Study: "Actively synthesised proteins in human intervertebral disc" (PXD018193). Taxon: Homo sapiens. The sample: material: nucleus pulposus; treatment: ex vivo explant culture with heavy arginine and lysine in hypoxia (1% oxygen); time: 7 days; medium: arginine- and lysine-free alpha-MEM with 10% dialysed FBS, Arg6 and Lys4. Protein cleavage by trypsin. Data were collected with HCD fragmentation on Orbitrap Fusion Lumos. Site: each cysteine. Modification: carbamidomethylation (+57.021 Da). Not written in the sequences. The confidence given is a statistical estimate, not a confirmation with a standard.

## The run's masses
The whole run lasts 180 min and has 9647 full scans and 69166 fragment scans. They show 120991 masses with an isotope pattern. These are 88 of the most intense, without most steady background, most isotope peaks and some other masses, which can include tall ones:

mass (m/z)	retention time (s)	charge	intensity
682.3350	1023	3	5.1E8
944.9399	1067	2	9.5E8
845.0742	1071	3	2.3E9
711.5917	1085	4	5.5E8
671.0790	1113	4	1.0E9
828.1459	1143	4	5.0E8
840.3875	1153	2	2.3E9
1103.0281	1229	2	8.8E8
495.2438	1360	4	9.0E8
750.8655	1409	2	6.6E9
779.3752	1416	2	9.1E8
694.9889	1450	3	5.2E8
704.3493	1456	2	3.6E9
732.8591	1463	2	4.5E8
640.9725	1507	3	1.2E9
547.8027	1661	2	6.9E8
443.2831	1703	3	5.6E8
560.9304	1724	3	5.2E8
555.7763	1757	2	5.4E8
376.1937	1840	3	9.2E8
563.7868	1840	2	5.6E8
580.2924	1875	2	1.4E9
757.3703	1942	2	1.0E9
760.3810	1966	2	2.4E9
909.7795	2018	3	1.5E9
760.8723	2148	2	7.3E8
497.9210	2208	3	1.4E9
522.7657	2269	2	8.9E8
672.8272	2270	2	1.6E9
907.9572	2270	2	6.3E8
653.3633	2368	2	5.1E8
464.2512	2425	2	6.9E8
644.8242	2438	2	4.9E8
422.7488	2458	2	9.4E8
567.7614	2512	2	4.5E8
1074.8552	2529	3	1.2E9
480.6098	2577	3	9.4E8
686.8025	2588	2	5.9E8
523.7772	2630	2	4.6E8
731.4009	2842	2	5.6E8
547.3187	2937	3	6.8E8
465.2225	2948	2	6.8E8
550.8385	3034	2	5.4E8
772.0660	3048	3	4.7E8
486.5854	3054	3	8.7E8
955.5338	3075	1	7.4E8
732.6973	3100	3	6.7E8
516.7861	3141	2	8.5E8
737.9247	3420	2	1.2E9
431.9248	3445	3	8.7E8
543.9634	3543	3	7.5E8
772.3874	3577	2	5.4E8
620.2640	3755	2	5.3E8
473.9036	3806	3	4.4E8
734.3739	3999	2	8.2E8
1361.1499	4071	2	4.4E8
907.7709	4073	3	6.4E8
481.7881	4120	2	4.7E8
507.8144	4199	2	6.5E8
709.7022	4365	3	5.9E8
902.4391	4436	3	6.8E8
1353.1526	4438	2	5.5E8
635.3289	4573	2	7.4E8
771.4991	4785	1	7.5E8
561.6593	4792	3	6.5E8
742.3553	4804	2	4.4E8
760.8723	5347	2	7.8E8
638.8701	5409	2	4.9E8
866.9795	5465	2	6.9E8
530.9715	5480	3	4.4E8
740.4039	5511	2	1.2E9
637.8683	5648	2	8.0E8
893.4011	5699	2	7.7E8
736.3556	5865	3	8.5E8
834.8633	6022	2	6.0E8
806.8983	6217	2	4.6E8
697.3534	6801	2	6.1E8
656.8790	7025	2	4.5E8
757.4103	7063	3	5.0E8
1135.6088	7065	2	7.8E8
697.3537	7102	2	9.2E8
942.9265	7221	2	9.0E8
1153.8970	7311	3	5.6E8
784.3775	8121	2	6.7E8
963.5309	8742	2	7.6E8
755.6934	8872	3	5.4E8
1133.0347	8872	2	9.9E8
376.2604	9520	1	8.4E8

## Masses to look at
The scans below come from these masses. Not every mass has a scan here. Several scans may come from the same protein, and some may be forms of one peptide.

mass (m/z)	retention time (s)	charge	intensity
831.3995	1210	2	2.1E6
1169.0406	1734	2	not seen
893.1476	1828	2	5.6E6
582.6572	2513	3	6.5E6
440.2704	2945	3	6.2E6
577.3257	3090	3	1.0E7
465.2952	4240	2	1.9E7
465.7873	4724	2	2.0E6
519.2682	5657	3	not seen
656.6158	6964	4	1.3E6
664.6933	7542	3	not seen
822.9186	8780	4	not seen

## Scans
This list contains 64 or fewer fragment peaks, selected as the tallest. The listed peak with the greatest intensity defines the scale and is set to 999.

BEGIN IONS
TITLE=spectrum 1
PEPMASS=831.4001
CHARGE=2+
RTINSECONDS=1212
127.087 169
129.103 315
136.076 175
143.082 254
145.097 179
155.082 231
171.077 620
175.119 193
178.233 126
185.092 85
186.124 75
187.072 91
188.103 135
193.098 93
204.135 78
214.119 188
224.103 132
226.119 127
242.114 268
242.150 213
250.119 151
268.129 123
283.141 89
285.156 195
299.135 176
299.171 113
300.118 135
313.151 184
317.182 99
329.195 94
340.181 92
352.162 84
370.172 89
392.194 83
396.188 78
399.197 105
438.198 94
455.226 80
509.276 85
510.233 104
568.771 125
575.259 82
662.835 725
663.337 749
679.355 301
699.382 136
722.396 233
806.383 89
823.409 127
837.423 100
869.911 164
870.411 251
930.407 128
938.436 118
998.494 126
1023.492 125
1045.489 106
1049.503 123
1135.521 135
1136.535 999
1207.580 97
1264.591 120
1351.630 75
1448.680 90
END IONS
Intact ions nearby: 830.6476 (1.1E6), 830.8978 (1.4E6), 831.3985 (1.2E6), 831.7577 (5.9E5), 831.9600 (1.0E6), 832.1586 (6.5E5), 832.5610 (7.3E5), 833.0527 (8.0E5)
Matched peaks: 155.082 y2-H2O, 187.072 b2, 283.141 y3-H2O, 438.198 b5, 455.226 y5, 806.383 y9-H2O, 938.436 y10, 1023.492 b11, 1207.580 b13, 1264.591 b14
Shortlist:
* EGPPGTKGNQGPSGPQGP (0.85)
Source protein: Collagen alpha-2(XI) chain (COL11A2, P13942)

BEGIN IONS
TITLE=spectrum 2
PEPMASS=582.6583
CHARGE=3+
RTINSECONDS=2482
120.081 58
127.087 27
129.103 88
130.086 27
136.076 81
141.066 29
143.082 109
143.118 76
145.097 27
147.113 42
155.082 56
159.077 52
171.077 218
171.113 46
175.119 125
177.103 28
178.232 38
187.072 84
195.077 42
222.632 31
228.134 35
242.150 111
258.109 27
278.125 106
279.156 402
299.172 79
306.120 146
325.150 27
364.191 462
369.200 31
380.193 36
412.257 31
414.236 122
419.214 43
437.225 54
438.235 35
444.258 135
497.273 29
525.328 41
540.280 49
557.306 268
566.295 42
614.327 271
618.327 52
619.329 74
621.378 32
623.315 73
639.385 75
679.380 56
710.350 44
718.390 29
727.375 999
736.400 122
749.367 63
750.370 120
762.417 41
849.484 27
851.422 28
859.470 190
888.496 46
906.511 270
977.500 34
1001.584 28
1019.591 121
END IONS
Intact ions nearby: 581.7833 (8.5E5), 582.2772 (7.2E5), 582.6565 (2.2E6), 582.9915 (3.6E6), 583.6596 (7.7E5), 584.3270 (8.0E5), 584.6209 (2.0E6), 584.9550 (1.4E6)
Matched peaks: 127.087 GP-CO internal, 143.082 GP(+15.99)-CO internal, 143.118 a2, 155.082 GP internal, 171.077 GP(+15.99) internal, 171.113 b2, 175.119 y1, 222.632 y4^2, 242.150 P(+15.99)K internal, 279.156 y5^2, 299.172 GP(+15.99)K internal, 325.150 GPP(+15.99)G internal, 364.191 y7^2, 412.257 LGP(+15.99)K internal, 444.258 y4, 540.280 y5-NH3, 557.306 y5, 566.295 P(+15.99)KGPP(+15.99)G internal, 614.327 y6, 621.378 b7-H2O, 639.385 b7, 710.350 y7-NH3, 727.375 y7, 849.484 b9, 888.496 b10-H2O, 906.511 b10, 1001.584 b11-H2O, 1019.591 b11
Shortlist:
* GLLGP(+15.99)KGPP(+15.99)GIP(+15.99)GP(+15.99)P(+15.99)GVR (0.60)
* GLLGP(+15.99)KGP(+15.99)PGIP(+15.99)GP(+15.99)P(+15.99)GVR (0.05)
The peaks do not settle the modification site.
Source protein: Collagen alpha-2(XI) chain (COL11A2, P13942), if the peptide is right

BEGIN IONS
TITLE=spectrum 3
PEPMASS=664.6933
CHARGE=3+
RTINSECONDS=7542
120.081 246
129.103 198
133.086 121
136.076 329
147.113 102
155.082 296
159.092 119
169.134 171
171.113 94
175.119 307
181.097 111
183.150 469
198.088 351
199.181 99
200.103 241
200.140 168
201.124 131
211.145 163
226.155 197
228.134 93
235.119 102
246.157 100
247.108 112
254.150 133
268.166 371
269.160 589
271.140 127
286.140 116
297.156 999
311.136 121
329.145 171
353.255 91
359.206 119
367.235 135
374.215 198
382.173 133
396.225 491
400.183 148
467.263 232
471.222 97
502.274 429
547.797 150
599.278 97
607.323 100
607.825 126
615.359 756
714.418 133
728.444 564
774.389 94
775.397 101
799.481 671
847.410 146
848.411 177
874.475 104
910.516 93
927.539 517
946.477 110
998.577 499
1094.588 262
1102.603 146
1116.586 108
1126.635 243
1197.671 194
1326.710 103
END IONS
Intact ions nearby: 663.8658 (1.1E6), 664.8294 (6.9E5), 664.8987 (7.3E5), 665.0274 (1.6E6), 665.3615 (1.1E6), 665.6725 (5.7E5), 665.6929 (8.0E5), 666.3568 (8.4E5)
Matched peaks: 171.113 VA internal, 175.119 y1, 198.088 b2, 200.103 AQ internal, 246.157 y2, 269.160 a3, 271.140 AAQ internal, 297.156 b3, 311.136 AQE-H2O internal, 329.145 AQE internal, 367.235 PVVA internal, 374.215 y3, 396.225 b4, 400.183 AAQE internal, 467.263 b5, 502.274 y4, 615.359 y5, 728.444 y6, 799.481 y7, 910.516 y8-NH3, 927.539 y8, 998.577 y9, 1126.635 y10, 1197.671 y11, 1326.710 y12
Shortlist:
* (+43.01)-GPVVAAQEAQAQAILQQAR (0.85)
Source protein: Collagen alpha-2(XI) chain (COL11A2, P13942)

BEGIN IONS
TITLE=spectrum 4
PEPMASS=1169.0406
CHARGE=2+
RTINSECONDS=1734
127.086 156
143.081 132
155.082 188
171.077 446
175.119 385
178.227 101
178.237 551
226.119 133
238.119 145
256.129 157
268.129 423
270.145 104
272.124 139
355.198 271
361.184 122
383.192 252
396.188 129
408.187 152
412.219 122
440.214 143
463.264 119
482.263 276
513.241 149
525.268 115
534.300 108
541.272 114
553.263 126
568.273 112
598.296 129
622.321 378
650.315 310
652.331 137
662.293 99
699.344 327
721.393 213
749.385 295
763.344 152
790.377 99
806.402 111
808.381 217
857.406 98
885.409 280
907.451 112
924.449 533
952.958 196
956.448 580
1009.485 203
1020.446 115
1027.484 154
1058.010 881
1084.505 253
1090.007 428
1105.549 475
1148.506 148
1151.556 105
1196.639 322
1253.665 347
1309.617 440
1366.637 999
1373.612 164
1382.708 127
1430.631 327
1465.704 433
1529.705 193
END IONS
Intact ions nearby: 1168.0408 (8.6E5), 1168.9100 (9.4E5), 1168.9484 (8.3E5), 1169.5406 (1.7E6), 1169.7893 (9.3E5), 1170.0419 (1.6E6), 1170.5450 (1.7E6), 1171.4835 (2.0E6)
Matched peaks: 175.119 y1, 238.119 b3-H2O, 256.129 b3, 268.129 GPP(+15.99) internal, 270.145 P(+15.99)GV internal, 361.184 y3, 383.192 P(+15.99)P(+15.99)GV internal, 408.187 b5-H2O, 482.263 P(+15.99)P(+15.99)GVV internal, 541.272 y5-CH4SO, 553.263 P(+15.99)GP(+15.99)P(+15.99)GV internal, 598.296 y6-CH4SO, 662.293 y6, 699.344 y7-CH4SO, 763.344 y7, 790.377 b9-H2O, 808.381 b9, 885.409 y9-CH4SO, 907.451 b10, 924.449 y20-CH4SO^2, 956.448 y20^2, 1020.446 y10, 1027.484 y11-CH4SO, 1058.010 y23-CH4SO^2, 1084.505 y12-CH4SO, 1090.007 y23^2, 1148.506 y12, 1309.617 y14-CH4SO, 1366.637 y15-CH4SO, 1373.612 y14, 1430.631 y15, 1465.704 y16-CH4SO, 1529.705 y16
Shortlist:
* TGPP(+15.99)GP(+15.99)P(+15.99)GVVGPQGAAGETGPM(+15.99)GER (0.50)
* TGPP(+15.99)GP(+15.99)P(+15.99)GVVGPQGAAGETGP(+15.99)MGER (0.25)
The peaks do not settle the modification site.
Source protein: Collagen alpha-2(XI) chain (COL11A2, P13942), if the peptide is right

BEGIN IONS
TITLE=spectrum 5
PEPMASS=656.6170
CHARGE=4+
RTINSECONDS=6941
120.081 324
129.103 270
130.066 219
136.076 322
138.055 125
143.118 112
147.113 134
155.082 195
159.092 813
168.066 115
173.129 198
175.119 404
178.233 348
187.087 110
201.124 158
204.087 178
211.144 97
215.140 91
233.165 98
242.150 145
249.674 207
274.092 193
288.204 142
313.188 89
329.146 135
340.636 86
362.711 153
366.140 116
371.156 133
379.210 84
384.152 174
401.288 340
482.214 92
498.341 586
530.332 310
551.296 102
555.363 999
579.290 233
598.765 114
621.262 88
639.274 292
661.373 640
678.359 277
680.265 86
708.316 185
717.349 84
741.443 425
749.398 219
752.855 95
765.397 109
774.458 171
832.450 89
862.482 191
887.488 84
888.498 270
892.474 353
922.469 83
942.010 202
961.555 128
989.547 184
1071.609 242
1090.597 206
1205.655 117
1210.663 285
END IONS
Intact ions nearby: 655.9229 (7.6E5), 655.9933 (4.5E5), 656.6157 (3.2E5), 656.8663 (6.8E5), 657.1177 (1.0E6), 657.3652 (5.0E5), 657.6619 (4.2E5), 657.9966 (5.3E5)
Matched peaks: 155.082 GP internal, 159.092 imm W, 173.129 VT-CO internal, 175.119 y1, 201.124 VT internal, 211.144 PL internal, 215.140 TL internal, 242.150 QL internal, 249.674 y4^2, 288.204 y2, 329.146 b3, 362.711 y6-NH3^2, 371.156 PSGE internal, 379.210 QLH internal, 401.288 y3, 498.341 y4, 551.296 a5, 555.363 y5, 579.290 b5, 678.359 b6, 741.443 y6, 749.398 b7, 862.482 b8, 892.474 b17^2, 942.010 b18^2, 961.555 b9, 1210.663 y11
Shortlist:
* AEQLHVALVTLTHPSGEVWGPLIR (0.99)
Source protein: Chordin (CHRD, Q9H2X0)

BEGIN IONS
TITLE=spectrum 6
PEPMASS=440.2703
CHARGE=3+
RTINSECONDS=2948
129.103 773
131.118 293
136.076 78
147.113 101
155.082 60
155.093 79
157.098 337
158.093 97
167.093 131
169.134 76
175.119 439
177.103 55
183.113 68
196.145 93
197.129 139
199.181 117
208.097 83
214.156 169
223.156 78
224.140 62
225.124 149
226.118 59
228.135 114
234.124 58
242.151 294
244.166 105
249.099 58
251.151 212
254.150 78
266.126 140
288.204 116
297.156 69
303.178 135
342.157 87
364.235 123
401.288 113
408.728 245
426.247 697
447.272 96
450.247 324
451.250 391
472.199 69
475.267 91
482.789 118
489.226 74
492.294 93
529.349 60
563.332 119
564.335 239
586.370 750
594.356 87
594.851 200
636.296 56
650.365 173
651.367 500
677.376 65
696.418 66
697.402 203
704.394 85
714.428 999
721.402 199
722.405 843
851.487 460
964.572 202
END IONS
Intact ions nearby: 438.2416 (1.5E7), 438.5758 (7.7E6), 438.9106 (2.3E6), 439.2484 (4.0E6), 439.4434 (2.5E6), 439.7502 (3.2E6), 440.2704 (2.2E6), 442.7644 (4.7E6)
Matched peaks: 158.093 y1-NH3, 175.119 y1, 214.156 a2, 223.156 LH-CO internal, 224.140 b2-H2O, 225.124 b2-NH3, 242.151 b2, 251.151 LH internal, 266.126 HQ internal, 288.204 y2, 364.235 ILH internal, 401.288 y3, 426.247 y7^2, 451.250 b8-NH3^2, 482.789 y8^2, 492.294 QILH internal, 529.349 y4, 564.335 b10-NH3^2, 586.370 y5, 594.851 y10-NH3^2, 697.402 y6-NH3, 714.428 y6, 851.487 y7, 964.572 y8
Shortlist:
* LQILHQGQLLR (0.99)
Source protein: Chordin (CHRD, Q9H2X0)

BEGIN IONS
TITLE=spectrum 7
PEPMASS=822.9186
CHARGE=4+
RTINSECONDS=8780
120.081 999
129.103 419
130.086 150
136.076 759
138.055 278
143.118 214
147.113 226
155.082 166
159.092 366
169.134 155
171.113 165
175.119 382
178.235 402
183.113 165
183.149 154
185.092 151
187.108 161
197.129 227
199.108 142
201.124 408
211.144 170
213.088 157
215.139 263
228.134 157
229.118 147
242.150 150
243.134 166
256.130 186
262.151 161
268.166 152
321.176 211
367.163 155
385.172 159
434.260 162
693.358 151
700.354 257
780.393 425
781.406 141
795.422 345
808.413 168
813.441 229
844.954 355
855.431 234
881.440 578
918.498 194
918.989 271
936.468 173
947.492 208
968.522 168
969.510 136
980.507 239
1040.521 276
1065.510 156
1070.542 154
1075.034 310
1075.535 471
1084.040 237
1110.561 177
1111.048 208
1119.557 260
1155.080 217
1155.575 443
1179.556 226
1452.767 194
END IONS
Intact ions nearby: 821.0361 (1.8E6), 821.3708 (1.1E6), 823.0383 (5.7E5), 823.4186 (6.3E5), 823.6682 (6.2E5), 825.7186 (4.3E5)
Matched peaks: 120.081 imm F, 129.103 y1-H2O, 130.086 y1-NH3, 143.118 GL-CO internal, 147.113 y1, 171.113 GL internal, 183.113 VT-H2O internal, 185.092 PS internal, 201.124 VT internal, 215.139 LE-CO internal, 242.150 QI internal, 243.134 LE internal, 256.130 PSA internal, 321.176 y3, 385.172 PSAE internal, 434.260 y4, 693.358 y6, 780.393 y7, 795.422 b15^2, 844.954 b16^2, 855.431 b9, 881.440 y8, 918.498 b17^2, 968.522 b10, 980.507 y9, 1040.521 b19^2, 1075.034 b20-H2O^2, 1075.535 b20-NH3^2, 1084.040 b20^2, 1110.561 b21-H2O^2, 1111.048 b21-NH3^2, 1119.557 b21^2, 1155.080 b22^2, 1155.575 b22^2+i, 1452.767 b14
Shortlist:
* GSRPSAEGLLLEELHVFEDSAAVTSMQISSK (0.99)
Source protein: Semaphorin-3B (SEMA3B, Q13214)

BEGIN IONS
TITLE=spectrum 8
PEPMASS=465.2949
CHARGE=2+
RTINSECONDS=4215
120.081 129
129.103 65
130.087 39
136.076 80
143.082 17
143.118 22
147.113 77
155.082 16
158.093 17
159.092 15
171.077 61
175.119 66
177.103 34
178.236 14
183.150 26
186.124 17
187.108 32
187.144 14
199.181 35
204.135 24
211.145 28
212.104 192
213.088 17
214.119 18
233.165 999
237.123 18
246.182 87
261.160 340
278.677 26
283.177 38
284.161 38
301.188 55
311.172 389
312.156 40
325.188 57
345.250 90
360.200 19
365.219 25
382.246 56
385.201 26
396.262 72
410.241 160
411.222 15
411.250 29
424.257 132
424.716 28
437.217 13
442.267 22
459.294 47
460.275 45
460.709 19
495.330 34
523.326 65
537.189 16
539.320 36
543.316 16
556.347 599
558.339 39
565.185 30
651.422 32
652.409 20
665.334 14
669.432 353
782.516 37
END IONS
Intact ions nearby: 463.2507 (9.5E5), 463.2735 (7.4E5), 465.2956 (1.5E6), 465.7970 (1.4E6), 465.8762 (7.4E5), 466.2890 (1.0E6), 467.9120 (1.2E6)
Matched peaks: 120.081 imm F, 129.103 y1-H2O, 130.087 y1-NH3, 147.113 y1, 183.150 IP-CO internal, 186.124 NV-CO internal, 211.145 IP internal, 212.104 PN internal, 214.119 NV internal, 233.165 a2, 246.182 y2, 261.160 b2, 278.677 y5^2, 311.172 PNV internal, 325.188 IPN internal, 345.250 y3, 410.241 PNVV internal, 424.257 IPNV internal, 442.267 y4-NH3, 459.294 y4, 539.320 y5-NH3, 556.347 y5, 652.409 y6-NH3, 669.432 y6, 782.516 y7
Shortlist:
* FIIPNVVK (0.99)
Source protein: L-lactate dehydrogenase A chain (LDHA, P00338)

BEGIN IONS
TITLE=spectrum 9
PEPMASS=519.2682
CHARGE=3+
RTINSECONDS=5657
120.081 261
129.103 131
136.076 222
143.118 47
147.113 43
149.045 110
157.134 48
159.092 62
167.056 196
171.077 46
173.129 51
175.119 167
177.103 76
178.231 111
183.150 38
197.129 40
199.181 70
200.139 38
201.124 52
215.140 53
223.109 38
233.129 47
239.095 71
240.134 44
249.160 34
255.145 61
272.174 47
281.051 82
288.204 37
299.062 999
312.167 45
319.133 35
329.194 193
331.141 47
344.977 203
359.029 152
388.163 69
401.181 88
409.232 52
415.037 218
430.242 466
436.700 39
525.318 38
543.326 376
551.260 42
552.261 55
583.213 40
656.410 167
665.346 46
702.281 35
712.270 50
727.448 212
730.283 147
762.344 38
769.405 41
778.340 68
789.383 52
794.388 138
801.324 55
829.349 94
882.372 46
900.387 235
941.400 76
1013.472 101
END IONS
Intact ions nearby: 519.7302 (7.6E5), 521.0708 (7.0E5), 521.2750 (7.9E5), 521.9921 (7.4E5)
Matched peaks: 120.081 imm F, 175.119 y1, 255.145 y2-NH3, 272.174 y2, 312.167 y3-NH3, 329.194 y3, 430.242 y4, 525.318 y5-H2O, 543.326 y5, 583.213 b6, 656.410 y6, 702.281 a7, 712.270 b7-H2O, 727.448 y7, 730.283 b7, 829.349 b8, 882.372 b9-H2O, 900.387 b9, 1013.472 b10
Shortlist:
* GDGHTDFVALLTGPR (0.99)
Source protein: Chordin (CHRD, Q9H2X0)

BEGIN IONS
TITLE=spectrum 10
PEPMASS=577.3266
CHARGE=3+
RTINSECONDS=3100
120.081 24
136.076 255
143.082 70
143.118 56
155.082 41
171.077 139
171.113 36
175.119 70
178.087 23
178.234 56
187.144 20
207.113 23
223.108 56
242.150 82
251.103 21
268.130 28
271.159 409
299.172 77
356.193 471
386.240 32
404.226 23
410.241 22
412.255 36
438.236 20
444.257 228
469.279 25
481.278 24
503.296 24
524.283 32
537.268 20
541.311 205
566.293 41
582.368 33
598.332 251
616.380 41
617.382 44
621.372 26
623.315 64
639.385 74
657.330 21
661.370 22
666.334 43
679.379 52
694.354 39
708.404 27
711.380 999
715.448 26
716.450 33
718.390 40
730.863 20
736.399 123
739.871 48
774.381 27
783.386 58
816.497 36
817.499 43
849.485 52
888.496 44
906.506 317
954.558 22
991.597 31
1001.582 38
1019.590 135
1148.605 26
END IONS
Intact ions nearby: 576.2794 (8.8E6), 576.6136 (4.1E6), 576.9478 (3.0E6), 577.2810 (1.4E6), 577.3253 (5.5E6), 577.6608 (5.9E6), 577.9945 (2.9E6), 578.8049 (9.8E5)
Matched peaks: 143.082 GP(+15.99)-CO internal, 143.118 a2, 155.082 GP internal, 171.077 GP(+15.99) internal, 171.113 b2, 175.119 y1, 242.150 P(+15.99)K internal, 268.130 GPP(+15.99) internal, 271.159 y5^2, 299.172 GP(+15.99)K internal, 356.193 y7^2, 404.226 y8-NH3^2, 412.255 LGP(+15.99)K internal, 444.257 y4, 524.283 y5-NH3, 537.268 P(+15.99)GPP(+15.99)GV internal, 541.311 y5, 566.293 y12-NH3^2, 582.368 b6, 598.332 y6, 621.372 b7-H2O, 639.385 b7, 694.354 y7-NH3, 711.380 y7, 849.485 b9, 888.496 b10-H2O, 906.506 b10, 991.597 a11, 1001.582 b11-H2O, 1019.590 b11, 1148.605 y12
Shortlist:
* GLLGP(+15.99)KGPP(+15.99)GIP(+15.99)GPP(+15.99)GVR (0.65)
Source protein: Collagen alpha-2(XI) chain (COL11A2, P13942), if the peptide is right

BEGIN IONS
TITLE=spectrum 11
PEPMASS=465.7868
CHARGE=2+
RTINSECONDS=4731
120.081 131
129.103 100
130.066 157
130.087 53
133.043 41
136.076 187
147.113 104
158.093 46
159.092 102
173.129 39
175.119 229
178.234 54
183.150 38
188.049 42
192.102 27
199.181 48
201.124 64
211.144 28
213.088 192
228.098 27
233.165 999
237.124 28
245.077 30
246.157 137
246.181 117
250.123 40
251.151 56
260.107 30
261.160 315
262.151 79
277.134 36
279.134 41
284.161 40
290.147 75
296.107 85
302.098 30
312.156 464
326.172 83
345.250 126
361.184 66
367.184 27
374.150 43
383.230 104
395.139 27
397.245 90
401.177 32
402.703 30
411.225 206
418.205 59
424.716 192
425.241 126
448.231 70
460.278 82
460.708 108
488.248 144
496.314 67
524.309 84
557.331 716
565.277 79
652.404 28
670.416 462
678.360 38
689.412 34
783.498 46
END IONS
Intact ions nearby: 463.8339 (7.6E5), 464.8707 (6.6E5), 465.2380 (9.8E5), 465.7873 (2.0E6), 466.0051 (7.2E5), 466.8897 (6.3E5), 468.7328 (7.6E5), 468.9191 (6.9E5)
Relative to scan 8, this peptide measures about 0.98 Da heavier. Shared peaks include scan 8's b2, y1, y2 and y3. Moved by the same mass: that scan's y4 to 460.278, y5 to 557.331, y6 to 670.416, y7 to 783.498.
Matched peaks: 120.081 imm F, 129.103 y1-H2O, 130.087 y1-NH3, 147.113 y1, 183.150 IP-CO internal, 211.144 IP internal, 213.088 PN(+0.98) internal, 233.165 a2, 246.181 y2, 261.160 b2, 312.156 PN(+0.98)V internal, 326.172 IPN(+0.98) internal, 345.250 y3, 411.225 PN(+0.98)VV internal, 425.241 IPN(+0.98)V internal, 460.278 y4, 557.331 y5, 670.416 y6, 783.498 y7
Shortlist:
* FIIPN(+0.98)VVK (0.99)
Source protein: L-lactate dehydrogenase A chain (LDHA, P00338)

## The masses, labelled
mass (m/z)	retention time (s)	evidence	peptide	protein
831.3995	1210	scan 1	EGPPGTKGNQGPSGPQGP	COL11A2
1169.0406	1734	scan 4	TGPP(+15.99)GP(+15.99)P(+15.99)GVVGPQGAAGETGPM(+15.99)GER (only a guess)	COL11A2, if the peptide is right
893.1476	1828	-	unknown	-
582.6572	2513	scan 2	GLLGP(+15.99)KGPP(+15.99)GIP(+15.99)GP(+15.99)P(+15.99)GVR (uncertain)	COL11A2, if the peptide is right
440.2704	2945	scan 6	LQILHQGQLLR	CHRD
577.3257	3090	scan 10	GLLGP(+15.99)KGPP(+15.99)GIP(+15.99)GPP(+15.99)GVR (uncertain)	COL11A2, if the peptide is right
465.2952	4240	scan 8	FIIPNVVK	LDHA
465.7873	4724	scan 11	FIIPN(+0.98)VVK	LDHA
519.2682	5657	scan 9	GDGHTDFVALLTGPR	CHRD
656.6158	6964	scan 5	AEQLHVALVTLTHPSGEVWGPLIR	CHRD
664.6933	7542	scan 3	(+43.01)-GPVVAAQEAQAQAILQQAR	COL11A2
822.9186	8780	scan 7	GSRPSAEGLLLEELHVFEDSAAVTSMQISSK	SEMA3B

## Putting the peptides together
- Scans 1 and 3: 2 peptides of Collagen alpha-2(XI) chain (COL11A2, P13942). These scans cover residues 464-482 and 696-713 of its 1736 residues. Scans 2, 4 and 10 may belong here too.
- Scans 5, 6 and 9: 3 peptides of Chordin (CHRD, Q9H2X0). These scans cover residues 166-180, 251-274 and 336-346 of its 955 residues.